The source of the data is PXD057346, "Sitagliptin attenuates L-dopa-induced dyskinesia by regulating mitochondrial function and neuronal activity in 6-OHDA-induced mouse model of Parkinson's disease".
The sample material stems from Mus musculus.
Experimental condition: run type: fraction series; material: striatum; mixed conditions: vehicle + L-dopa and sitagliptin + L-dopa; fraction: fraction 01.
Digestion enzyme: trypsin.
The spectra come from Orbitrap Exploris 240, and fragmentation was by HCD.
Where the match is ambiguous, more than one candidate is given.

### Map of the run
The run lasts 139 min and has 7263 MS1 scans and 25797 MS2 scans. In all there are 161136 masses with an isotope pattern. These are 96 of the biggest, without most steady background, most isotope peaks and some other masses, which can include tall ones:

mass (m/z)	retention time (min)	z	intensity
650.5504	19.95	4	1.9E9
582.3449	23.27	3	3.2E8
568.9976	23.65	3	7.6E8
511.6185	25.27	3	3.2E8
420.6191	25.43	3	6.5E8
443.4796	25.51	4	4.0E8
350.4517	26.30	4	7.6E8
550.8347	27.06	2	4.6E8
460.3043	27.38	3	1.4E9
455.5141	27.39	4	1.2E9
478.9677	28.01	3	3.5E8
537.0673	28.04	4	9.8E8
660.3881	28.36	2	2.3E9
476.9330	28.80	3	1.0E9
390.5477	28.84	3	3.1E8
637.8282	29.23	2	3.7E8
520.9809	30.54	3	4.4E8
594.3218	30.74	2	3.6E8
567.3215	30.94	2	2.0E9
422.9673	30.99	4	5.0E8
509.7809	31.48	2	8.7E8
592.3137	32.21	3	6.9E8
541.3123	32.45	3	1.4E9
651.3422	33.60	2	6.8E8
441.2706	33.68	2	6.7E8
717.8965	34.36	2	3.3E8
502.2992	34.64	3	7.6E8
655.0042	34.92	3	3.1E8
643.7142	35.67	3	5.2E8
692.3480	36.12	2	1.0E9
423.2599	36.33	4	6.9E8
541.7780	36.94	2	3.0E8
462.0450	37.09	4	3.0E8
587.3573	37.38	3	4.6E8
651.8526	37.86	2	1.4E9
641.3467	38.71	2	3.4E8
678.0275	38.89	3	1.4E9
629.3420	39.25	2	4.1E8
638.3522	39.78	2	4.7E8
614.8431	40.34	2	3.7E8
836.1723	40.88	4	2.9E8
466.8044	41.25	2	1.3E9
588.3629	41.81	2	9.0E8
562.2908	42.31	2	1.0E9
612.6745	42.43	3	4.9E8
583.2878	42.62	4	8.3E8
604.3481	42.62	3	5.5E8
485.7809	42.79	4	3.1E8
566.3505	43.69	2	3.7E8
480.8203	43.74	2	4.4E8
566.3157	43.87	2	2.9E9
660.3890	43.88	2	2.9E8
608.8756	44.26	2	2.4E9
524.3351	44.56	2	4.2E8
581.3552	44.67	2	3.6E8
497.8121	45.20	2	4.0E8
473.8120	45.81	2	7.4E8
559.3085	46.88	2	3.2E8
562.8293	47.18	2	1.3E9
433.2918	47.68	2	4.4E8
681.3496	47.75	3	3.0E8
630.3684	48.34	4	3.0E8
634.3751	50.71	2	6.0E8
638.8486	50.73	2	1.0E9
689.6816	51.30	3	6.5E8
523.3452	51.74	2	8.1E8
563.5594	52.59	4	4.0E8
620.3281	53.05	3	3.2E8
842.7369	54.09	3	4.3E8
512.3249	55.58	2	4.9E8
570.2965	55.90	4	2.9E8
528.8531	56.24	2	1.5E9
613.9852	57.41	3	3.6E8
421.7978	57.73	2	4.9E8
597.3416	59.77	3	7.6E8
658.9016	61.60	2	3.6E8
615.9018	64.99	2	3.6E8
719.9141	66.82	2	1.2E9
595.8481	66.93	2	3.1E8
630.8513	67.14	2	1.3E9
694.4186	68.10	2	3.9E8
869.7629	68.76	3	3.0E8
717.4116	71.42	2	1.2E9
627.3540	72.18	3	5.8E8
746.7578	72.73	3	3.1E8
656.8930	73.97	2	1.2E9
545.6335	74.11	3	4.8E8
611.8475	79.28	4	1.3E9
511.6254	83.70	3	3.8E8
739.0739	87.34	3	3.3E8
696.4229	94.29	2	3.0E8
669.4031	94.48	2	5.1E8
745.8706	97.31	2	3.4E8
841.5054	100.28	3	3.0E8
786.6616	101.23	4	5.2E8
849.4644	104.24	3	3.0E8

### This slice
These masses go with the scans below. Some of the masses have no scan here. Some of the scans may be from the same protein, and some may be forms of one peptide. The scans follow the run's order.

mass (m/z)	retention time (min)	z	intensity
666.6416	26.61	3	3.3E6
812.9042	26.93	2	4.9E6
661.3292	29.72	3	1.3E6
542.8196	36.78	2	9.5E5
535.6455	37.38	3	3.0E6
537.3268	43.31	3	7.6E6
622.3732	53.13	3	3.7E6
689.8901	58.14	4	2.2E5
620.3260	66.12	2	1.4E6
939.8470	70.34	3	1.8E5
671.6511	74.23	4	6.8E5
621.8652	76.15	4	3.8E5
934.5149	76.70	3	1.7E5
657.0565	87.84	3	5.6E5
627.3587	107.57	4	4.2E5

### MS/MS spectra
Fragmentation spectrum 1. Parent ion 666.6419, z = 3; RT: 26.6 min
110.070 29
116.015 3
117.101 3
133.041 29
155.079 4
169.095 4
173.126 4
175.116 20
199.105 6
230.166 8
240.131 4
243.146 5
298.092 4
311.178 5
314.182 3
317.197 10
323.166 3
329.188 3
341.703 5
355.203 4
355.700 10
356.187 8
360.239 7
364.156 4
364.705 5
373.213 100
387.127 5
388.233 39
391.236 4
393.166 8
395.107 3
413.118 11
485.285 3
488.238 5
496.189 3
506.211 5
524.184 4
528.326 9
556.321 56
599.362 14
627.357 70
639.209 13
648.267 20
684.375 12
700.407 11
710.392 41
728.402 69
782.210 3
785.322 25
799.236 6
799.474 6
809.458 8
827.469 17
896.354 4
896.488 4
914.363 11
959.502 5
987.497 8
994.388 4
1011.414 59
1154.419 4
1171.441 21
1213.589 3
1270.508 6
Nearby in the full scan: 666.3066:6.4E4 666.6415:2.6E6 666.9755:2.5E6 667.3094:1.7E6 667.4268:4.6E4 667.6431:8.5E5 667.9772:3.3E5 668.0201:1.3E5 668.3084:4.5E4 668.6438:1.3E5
Likeliest peptide: [TMT6plex]-SAPAATVC[Carbamidomethyl]PEHC[Carbamidomethyl]DPTR
Certainty: very high
Lower-ranked matches: none close
Fragment assignments: y1 +R 175.116 | y3 +PT 373.213 | y4 +D 488.238 | y5 +C[Carbamidomethyl] 648.267 | y6 +H 785.322 | y6^2 393.166 | y7 +E 914.363 | y8 +P 1011.414 | y8^2 506.211 | y9 +C[Carbamidomethyl] 1171.441 | y10 +V 1270.508 | b1 +[TMT6plex]-S 317.197 | b2 +A 388.233 | b3 +P 485.285 | b4 +A 556.321 | b5 +A 627.357 | b6 +T 728.402 | b7 +V 827.469 | b8 +C[Carbamidomethyl] 987.497 | b10 +PE 1213.589 | y3-18 355.203 | y3-17 356.187 | y7-18 896.354 | y8-17 994.388 | y9-17 1154.419 | b6-18 710.392 | b7-18 809.458 | a2 360.239 | a4 528.326 | a5 599.362 | a6 700.407 | a7 799.474 | a8 959.502 | internal AP 169.095 | internal PT 199.105 | internal APA 240.131 | internal HC[Carbamidomethyl] 298.092 | internal PEH 364.156 | internal C[Carbamidomethyl]PE 387.127 | internal HC[Carbamidomethyl]D 413.118 | internal C[Carbamidomethyl]PEH 524.184 | internal PEHC[Carbamidomethyl]D 639.209 | immonium H 110.070 | immonium C(cam) 133.041 | intact tag 230.166

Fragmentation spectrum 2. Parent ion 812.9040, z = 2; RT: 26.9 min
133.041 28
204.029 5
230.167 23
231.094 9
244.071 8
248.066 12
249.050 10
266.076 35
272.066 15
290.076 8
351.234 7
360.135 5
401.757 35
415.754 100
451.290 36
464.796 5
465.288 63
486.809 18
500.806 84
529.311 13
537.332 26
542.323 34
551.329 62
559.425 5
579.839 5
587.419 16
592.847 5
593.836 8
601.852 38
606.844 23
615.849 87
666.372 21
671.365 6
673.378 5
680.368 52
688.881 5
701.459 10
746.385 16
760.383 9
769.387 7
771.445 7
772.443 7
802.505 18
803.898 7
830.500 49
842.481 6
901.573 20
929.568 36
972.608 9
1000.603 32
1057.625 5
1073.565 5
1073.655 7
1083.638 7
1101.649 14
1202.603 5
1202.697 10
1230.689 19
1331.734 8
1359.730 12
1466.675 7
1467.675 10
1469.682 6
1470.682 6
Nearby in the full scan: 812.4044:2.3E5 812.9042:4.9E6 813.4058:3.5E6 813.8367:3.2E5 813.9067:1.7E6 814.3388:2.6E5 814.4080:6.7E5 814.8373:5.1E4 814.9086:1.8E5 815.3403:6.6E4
Likeliest peptide: [TMT6plex]-K[TMT6plex]NEVATEEC[Carbamidomethyl]S
Certainty: very high
Lower-ranked matches: none close
Fragment assignments: y2 +C[Carbamidomethyl]S 266.076 | b1 +[TMT6plex]-K[TMT6plex] 587.419 | b2 +N 701.459 | b3 +E 830.500 | b4 +V 929.568 | b5 +A 1000.603 | b5^2 500.806 | b6 +T 1101.649 | b6^2 551.329 | b7 +E 1230.689 | b7^2 615.849 | b8 +E 1359.730 | b8^2 680.368 | b9^2 +C[Carbamidomethyl] 760.383 | y2-18 248.066 | b6-18 1083.638 | b6-18^2 542.323 | b7-18^2 606.844 | b8-18^2 671.365 | a1 559.425 | a3 802.505 | a4 901.573 | a5 972.608 | a6 1073.655 | a7 1202.697 | a8 1331.734 | p-18^2 803.898 | internal TE 231.094 | internal EC[Carbamidomethyl]-18 272.066 | internal EC[Carbamidomethyl] 290.076 | internal TEE 360.135 | immonium C(cam) 133.041 | intact tag 230.167

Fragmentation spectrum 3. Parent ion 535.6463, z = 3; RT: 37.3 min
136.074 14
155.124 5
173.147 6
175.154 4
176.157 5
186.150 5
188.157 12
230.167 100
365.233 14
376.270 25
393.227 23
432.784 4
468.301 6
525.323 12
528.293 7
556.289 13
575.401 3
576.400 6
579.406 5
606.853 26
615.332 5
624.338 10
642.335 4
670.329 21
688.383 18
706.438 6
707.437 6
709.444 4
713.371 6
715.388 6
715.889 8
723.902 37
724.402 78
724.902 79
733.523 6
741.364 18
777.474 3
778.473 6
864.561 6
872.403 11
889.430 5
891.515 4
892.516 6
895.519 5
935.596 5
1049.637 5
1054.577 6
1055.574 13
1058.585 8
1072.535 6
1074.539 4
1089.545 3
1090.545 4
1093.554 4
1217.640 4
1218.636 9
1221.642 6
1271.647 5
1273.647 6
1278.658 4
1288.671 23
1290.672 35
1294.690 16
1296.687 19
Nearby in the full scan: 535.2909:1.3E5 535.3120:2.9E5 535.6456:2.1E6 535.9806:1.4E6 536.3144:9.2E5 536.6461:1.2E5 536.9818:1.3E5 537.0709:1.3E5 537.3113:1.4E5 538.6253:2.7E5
Likeliest peptide: [TMT6plex]-YYNAMK[TMT6plex]K[TMT6plex]
Certainty: very high
Lower-ranked matches: none close
Fragment assignments: y1 +K[TMT6plex] 376.270 | y2 +K[TMT6plex] 733.523 | y3 +M 864.561 | y3^2 432.784 | y4 +A 935.596 | y4^2 468.301 | y5 +N 1049.637 | y5^2 525.323 | y6^2 +Y 606.853 | b1 +[TMT6plex]-Y 393.227 | b2 +Y 556.289 | b3 +N 670.329 | b4 +A 741.364 | b5 +M 872.403 | b6^2 +K[TMT6plex] 615.332 | a1 365.233 | a2 528.293 | a3 642.335 | a4 713.371 | immonium Y 136.074 | intact tag 230.167

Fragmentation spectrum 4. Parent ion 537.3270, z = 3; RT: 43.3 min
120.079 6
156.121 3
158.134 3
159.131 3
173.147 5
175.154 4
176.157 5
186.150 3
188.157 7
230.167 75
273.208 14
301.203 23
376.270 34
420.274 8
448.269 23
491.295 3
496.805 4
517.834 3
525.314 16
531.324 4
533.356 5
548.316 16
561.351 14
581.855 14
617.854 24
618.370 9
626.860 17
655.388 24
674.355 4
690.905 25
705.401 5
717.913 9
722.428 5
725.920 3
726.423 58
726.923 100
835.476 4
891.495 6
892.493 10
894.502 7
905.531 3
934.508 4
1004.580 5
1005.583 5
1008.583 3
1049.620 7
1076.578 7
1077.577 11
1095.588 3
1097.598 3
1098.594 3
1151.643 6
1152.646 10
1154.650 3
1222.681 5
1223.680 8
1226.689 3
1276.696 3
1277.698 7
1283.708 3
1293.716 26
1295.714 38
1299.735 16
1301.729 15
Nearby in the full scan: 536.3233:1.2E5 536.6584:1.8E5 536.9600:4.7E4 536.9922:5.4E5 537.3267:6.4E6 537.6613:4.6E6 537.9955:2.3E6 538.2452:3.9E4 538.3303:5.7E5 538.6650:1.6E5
Likeliest peptide: [TMT6plex]-AFLGSK[TMT6plex]GDK[TMT6plex]
Certainty: very high
Lower-ranked matches: none close
Fragment assignments: y1 +K[TMT6plex] 376.270 | y2 +D 491.295 | y3 +G 548.316 | y5^2 +SK[TMT6plex] 496.805 | y6 +G 1049.620 | y6^2 525.314 | y7^2 +L 581.855 | y8^2 +F 655.388 | b1 +[TMT6plex]-A 301.203 | b2 +F 448.269 | b3 +L 561.351 | b4 +G 618.370 | b5 +S 705.401 | b8^2 +K[TMT6plex]GD 617.854 | a1 273.208 | a2 420.274 | a3 533.356 | p-18^3 531.324 | immonium F 120.079 | intact tag 230.167

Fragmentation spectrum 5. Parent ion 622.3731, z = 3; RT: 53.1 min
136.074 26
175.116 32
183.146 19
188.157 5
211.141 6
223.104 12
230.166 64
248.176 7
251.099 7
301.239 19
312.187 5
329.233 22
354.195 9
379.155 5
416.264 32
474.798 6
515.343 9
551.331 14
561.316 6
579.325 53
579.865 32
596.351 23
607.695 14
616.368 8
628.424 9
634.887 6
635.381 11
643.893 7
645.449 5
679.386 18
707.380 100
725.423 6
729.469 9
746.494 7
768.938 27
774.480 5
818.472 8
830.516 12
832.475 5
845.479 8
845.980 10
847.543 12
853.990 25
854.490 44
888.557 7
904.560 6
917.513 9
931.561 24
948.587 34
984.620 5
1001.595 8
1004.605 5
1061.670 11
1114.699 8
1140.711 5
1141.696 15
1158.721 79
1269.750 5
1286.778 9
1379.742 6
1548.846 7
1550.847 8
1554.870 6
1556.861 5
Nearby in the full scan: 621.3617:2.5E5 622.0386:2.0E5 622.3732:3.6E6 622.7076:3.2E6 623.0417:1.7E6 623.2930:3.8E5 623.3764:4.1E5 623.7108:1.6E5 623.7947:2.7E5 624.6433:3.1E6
Likeliest peptide: [TMT6plex]-VSYQPITTTLK[TMT6plex]R
Certainty: very high
Lower-ranked matches: none close
Fragment assignments: y1 +R 175.116 | y3 +LK[TMT6plex] 645.449 | y4 +T 746.494 | y5 +T 847.543 | y6 +T 948.587 | y6^2 474.798 | y7 +I 1061.670 | y8 +P 1158.721 | y8^2 579.865 | y9 +Q 1286.778 | y9^2 643.893 | y10^2 +Y 725.423 | y11^2 +S 768.938 | b1 +[TMT6plex]-V 329.233 | b2 +S 416.264 | b3 +Y 579.325 | b4 +Q 707.380 | b6 +PI 917.513 | y2-17 515.343 | y3-17 628.424 | y4-17 729.469 | y5-17 830.516 | y6-17 931.561 | y8-18 1140.711 | y8-17 1141.696 | y9-17 1269.750 | y9-18^2 634.887 | y9-17^2 635.381 | b3-18 561.316 | a1 301.239 | a3 551.331 | a4 679.386 | p-18^3 616.368 | internal PI-28 183.146 | internal PI 211.141 | internal SY-28 223.104 | internal SY 251.099 | internal PIT 312.187 | internal SYQ 379.155 | immonium Y 136.074 | intact tag 230.166

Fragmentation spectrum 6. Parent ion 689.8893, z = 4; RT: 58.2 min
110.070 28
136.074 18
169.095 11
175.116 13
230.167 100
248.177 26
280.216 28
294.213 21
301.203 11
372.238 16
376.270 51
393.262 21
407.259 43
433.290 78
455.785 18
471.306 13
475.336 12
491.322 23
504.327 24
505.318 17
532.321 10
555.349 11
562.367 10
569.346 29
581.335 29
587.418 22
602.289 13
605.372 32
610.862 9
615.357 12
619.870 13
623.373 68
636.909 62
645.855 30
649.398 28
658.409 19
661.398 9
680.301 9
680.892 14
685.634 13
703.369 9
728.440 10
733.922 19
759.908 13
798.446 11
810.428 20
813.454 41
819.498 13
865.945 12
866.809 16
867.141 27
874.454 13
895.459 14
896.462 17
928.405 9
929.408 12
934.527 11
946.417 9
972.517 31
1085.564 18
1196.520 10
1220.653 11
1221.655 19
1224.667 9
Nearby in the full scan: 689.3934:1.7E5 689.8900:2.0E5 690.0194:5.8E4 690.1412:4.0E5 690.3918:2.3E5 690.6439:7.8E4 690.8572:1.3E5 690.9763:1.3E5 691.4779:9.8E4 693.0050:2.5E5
Likeliest peptide: [TMT6plex]-K[TMT6plex]PEPVQTLDEARDGISSVK[TMT6plex]
Certainty: very high
Lower-ranked matches: none close
Fragment assignments: y1 +K[TMT6plex] 376.270 | y2 +V 475.336 | y3 +S 562.367 | y4 +S 649.398 | y6 +GI 819.498 | y7 +D 934.527 | y9^2 +AR 581.335 | y10^2 +E 645.855 | y11^2 +D 703.369 | y12^2 +L 759.908 | y13^2 +T 810.428 | y14^2 +Q 874.454 | y16^2 +PV 972.517 | y18^2 +PE 1085.564 | b1 +[TMT6plex]-K[TMT6plex] 587.418 | b1^2 294.213 | b3^2 +PE 407.259 | b4^2 +P 455.785 | b5^2 +V 505.318 | b6^2 +Q 569.346 | b7^2 +T 619.870 | b9^2 +LD 733.922 | b10^2 +E 798.446 | y14-17^2 865.945 | b7-18^2 610.862 | p-17^4 685.634 | intact tag 230.167

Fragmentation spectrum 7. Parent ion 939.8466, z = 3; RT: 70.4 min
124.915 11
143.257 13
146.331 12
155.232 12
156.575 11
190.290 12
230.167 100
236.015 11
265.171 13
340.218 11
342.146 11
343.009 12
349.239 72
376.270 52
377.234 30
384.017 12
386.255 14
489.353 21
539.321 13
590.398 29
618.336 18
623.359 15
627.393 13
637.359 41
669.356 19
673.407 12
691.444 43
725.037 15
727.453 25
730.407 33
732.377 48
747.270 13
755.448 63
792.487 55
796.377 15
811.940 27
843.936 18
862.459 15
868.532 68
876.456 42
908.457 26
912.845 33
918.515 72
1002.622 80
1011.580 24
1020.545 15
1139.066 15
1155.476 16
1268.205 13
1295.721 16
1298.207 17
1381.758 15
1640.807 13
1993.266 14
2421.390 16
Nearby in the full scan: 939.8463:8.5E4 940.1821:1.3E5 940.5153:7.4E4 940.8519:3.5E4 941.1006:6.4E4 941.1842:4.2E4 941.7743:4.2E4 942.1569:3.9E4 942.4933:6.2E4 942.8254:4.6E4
Likeliest peptide: [TMT6plex]-FM[Oxidation]ASNPSK[TMT6plex]VSYEPITTTLK[TMT6plex]
Certainty: moderate
Lower-ranked matches: [TMT6plex]-FM[Oxidation]SANPSK[TMT6plex]VSYEPITTTLK[TMT6plex] [very low]
Fragment assignments for the first candidate: y1 +K[TMT6plex] 376.270 | y2 +L 489.353 | y3 +T 590.398 | y4 +T 691.444 | y5 +T 792.487 | y7 +PI 1002.622 | y10 +SYE 1381.758 | y14^2 1011.580 | b1 +[TMT6plex]-F 377.234 | b5 796.377 | b8^2 +PSK[TMT6plex] 669.356 | b11^2 +VSY 843.936 | b12^2 +E 908.457 | b4-64 618.336 | b5-64 732.377 | a1 349.239 | p-64^3 918.515 | intact tag 230.167

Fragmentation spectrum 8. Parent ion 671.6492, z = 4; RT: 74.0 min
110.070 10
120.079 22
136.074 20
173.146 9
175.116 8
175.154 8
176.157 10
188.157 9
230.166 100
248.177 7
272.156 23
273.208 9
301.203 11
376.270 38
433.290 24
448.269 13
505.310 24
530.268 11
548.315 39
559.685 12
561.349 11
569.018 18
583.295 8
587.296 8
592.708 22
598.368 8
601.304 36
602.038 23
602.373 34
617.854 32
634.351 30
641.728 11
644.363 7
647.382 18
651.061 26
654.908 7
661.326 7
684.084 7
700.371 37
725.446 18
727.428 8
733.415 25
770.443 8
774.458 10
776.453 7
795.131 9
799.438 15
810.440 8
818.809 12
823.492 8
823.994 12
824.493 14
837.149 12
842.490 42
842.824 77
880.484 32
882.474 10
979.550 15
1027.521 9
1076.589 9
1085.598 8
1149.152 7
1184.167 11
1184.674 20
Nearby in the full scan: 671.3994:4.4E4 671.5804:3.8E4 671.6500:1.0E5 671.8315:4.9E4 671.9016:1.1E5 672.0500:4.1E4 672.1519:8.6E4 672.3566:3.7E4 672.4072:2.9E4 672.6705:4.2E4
Compared with scan 4, the neutral mass is about 1073.61 Da heavier. Recurring here: that scan's b1, b2, b3, b8^2 and y1.
Likeliest peptide: [TMT6plex]-AFLGSK[TMT6plex]GDK[TMT6plex]LVFVEEK[TMT6plex]
Certainty: very high
Lower-ranked matches: none close
Fragment assignments: y1 +K[TMT6plex] 376.270 | y2 +E 505.310 | y3 +E 634.351 | y4 +V 733.415 | y5 +F 880.484 | y6 +V 979.550 | y8^2 +K[TMT6plex]L 725.446 | y15^3 795.131 | b1 +[TMT6plex]-A 301.203 | b2 +F 448.269 | b3 +L 561.349 | b8^2 617.854 | b10^3 +K[TMT6plex]L 569.018 | b11^3 +V 602.038 | b12^3 +F 651.061 | b13^3 +V 684.084 | a1 273.208 | immonium F 120.079 | intact tag 230.166 | b11^3 M+1 602.373

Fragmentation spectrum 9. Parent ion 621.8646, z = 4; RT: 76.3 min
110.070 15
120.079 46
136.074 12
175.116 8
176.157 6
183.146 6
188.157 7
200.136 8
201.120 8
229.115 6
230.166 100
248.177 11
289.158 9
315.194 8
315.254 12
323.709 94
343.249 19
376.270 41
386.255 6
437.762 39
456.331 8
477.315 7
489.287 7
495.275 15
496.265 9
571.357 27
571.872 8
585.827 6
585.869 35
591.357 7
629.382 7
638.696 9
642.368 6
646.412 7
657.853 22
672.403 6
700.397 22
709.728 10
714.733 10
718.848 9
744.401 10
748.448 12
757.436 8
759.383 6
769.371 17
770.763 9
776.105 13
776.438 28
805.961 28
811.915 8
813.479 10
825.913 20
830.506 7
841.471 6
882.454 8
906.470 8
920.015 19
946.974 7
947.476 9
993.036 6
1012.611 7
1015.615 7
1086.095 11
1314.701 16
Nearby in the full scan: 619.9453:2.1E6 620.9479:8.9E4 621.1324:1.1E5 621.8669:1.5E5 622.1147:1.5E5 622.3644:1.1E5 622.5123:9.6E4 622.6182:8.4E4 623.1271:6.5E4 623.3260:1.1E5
Likeliest peptide: [TMT6plex]-ILDEIK[TMT6plex]PLDDLN[Deamidated]NRK[TMT6plex]
Certainty: very high
Lower-ranked matches: none close
Fragment assignments: y1 +K[TMT6plex] 376.270 | y3 +NR 646.412 | y3^2 323.709 | y5^2 +LN[Deamidated] 437.762 | y6^2 +D 495.275 | y9 +PLD 1314.701 | y9^2 657.853 | y12^3 +EIK[TMT6plex] 638.696 | y14^3 +LD 714.733 | b1 +[TMT6plex]-I 343.249 | b2 +L 456.331 | b3 +D 571.357 | b4 +E 700.397 | b5 +I 813.479 | b6^2 +K[TMT6plex] 585.869 | b9^2 +PLD 748.448 | b10^2 +D 805.961 | b12^2 +LN[Deamidated] 920.015 | y3-17 629.382 | y3-17^2 315.194 | y4-17 744.401 | a1 315.254 | a4 672.403 | internal LD-28 201.120 | internal LD 229.115 | intact tag 230.166

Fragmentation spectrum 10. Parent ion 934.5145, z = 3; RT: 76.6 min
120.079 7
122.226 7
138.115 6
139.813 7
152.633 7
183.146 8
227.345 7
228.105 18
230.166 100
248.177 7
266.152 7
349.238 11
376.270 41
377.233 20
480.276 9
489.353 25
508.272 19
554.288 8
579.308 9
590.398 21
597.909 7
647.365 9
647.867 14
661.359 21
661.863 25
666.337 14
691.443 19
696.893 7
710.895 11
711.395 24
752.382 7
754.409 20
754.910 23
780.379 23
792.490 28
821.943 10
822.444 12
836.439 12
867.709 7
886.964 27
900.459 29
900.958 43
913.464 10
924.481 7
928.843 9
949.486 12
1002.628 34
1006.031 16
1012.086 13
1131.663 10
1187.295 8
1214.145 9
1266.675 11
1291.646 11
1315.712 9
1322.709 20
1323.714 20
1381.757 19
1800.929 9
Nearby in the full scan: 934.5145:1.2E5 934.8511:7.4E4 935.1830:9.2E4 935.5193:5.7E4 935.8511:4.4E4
Likeliest peptide: [TMT6plex]-FMASNPSK[TMT6plex]VSYEPITTTLK[TMT6plex]
Certainty: high
Lower-ranked matches: none close
Fragment assignments: y1 +K[TMT6plex] 376.270 | y2 +L 489.353 | y3 +T 590.398 | y4 +T 691.443 | y5 +T 792.490 | y7 +PI 1002.628 | y8 +E 1131.663 | y9^2 +Y 647.867 | y10 +S 1381.757 | b1 +[TMT6plex]-F 377.233 | b2 +M 508.272 | b3 +A 579.308 | b4 +S 666.337 | b5 +N 780.379 | b8^2 +PSK[TMT6plex] 661.359 | b9^2 +V 710.895 | b10^2 +S 754.409 | b12^2 +YE 900.459 | a1 349.238 | a2 480.276 | a5 752.382 | p-17^3 928.843 | immonium F 120.079 | intact tag 230.166 | b8^2 M+1 661.863 | b10^2 M+1 754.910 | b12^2 M+1 900.958

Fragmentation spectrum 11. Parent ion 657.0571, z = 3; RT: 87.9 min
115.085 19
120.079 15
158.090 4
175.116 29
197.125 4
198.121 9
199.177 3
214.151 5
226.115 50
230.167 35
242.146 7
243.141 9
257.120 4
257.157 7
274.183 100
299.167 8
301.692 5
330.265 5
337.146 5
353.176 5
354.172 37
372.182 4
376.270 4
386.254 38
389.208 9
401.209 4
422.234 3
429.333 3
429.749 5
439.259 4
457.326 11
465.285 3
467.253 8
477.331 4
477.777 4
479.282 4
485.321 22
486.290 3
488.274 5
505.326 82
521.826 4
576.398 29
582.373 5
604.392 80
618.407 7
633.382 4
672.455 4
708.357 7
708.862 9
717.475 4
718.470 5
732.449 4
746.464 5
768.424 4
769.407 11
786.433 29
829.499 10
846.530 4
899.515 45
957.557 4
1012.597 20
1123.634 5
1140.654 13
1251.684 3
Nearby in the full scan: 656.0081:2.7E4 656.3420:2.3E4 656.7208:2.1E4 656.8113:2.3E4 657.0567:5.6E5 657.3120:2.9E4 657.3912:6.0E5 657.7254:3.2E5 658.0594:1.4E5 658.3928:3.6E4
Likeliest peptide: FK[TMT6plex]VPQQILQGLVDVR
Certainty: very high
Lower-ranked matches: none close
Fragment assignments: y1 +R 175.116 | y2 +V 274.183 | y3 +D 389.208 | y4 +V 488.274 | y7 +QGL 786.433 | y8 +L 899.515 | y9 +I 1012.597 | y10 +Q 1140.654 | b2 +FK[TMT6plex] 505.326 | b3 +V 604.392 | b5 +PQ 829.499 | b6 +Q 957.557 | b6^2 479.282 | y1-17 158.090 | y2-17 257.157 | y3-17 372.182 | y7-18 768.424 | y7-17 769.407 | y10-17 1123.634 | y11-17 1251.684 | a2 477.331 | a3 576.398 | internal VP 197.125 | internal PQ-28 198.121 | internal QI-28 214.151 | internal PQ 226.115 | internal QI 242.146 | internal QQ 257.120 | internal LQG 299.167 | internal PQQ 354.172 | internal K[TMT6plex]V-28 429.333 | internal K[TMT6plex]V 457.326 | internal PQQI 467.253 | immonium F 120.079 | intact tag 230.167

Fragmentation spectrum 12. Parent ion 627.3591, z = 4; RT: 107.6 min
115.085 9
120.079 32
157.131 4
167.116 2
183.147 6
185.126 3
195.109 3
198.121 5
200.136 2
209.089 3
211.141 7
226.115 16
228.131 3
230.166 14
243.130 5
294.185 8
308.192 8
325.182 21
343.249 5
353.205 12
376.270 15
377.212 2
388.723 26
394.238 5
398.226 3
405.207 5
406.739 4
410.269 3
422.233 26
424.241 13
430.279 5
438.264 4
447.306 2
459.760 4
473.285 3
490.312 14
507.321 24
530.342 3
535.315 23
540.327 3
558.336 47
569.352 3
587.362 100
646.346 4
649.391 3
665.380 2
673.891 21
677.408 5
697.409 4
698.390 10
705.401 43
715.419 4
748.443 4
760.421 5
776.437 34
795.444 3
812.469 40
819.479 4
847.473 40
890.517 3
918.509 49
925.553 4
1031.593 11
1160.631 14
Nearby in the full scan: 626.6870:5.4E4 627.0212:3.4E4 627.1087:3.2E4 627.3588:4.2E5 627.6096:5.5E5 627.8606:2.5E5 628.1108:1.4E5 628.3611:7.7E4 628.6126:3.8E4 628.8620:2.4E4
Likeliest peptide: [TMT6plex]-LSQFAAALEPPLNLPQPNK[TMT6plex]
Certainty: very high
Lower-ranked matches: none close
Fragment assignments: y1 +K[TMT6plex] 376.270 | y2 +N 490.312 | y3 +P 587.362 | y3^2 294.185 | y4 +Q 715.419 | y5 +P 812.469 | y5^2 406.739 | y6 +L 925.553 | y10^2 673.891 | b1 +[TMT6plex]-L 343.249 | b2 +S 430.279 | b3 +Q 558.336 | b4 +F 705.401 | b5 +A 776.437 | b6 +A 847.473 | b7 +A 918.509 | b8 +L 1031.593 | b9 +E 1160.631 | y2-17 473.285 | y3-18 569.352 | y4-18 697.409 | y4-17 698.390 | y5-17 795.444 | y5-17^2 398.226 | y10-17^2 665.380 | b3-18 540.327 | a3 530.342 | a4 677.408 | a5 748.443 | a6 819.479 | a7 890.517 | internal AL-28 157.131 | internal PP-28 167.116 | internal PL-28 183.147 | internal AL 185.126 | internal PP 195.109 | internal PQ-28 198.121 | internal LN-28 200.136 | internal PL 211.141 | internal PQ 226.115 | internal LN 228.131 | internal LE 243.130 | internal PPL 308.192 | internal PLN 325.182 | internal PPLN 422.233 | internal PLNL 438.264 | internal PPLNL 535.315 | immonium F 120.079 | intact tag 230.166

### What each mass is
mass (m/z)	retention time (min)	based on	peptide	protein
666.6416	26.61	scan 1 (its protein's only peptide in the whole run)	[TMT6plex]-SAPAATVC[Carbamidomethyl]PEHC[Carbamidomethyl]DPTR	Htra1 (rests on one peptide)
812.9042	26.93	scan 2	[TMT6plex]-K[TMT6plex]NEVATEEC[Carbamidomethyl]S	Senp8
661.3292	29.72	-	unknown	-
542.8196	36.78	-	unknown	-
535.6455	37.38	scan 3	[TMT6plex]-YYNAMK[TMT6plex]K[TMT6plex]	Scn1a (or a close relative)
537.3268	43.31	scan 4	[TMT6plex]-AFLGSK[TMT6plex]GDK[TMT6plex]	Senp8
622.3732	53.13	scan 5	[TMT6plex]-VSYQPITTTLK[TMT6plex]R	Scn1a
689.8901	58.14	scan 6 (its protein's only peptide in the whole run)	[TMT6plex]-K[TMT6plex]PEPVQTLDEARDGISSVK[TMT6plex]	Wdr83 (rests on one peptide)
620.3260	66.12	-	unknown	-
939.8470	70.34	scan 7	[TMT6plex]-FM[Oxidation]ASNPSK[TMT6plex]VSYEPITTTLK[TMT6plex] (uncertain)	-
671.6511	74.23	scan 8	[TMT6plex]-AFLGSK[TMT6plex]GDK[TMT6plex]LVFVEEK[TMT6plex]	Senp8
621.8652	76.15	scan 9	[TMT6plex]-ILDEIK[TMT6plex]PLDDLN[Deamidated]NRK[TMT6plex]	Scn1a
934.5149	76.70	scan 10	[TMT6plex]-FMASNPSK[TMT6plex]VSYEPITTTLK[TMT6plex]	-
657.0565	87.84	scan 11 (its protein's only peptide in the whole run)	FK[TMT6plex]VPQQILQGLVDVR	Abhd6 (rests on one peptide)
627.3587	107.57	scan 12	[TMT6plex]-LSQFAAALEPPLNLPQPNK[TMT6plex]	Scn1a

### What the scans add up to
- Scans 2, 4 and 8: 3 peptides of Sentrin-specific protease 8 (Senp8, Q9D2Z4). These scans cover residues 138-153 and 212-221 of its 221 residues.
- Scans 3, 5, 9 and 12: 4 peptides of Sodium channel protein type 1 subunit alpha (Scn1a, A2APX8). These scans cover residues 1044-1058, 1507-1513, 1828-1846 and 1901-1912 of its 2009 residues. 1 of the peptides could also come from a close relative.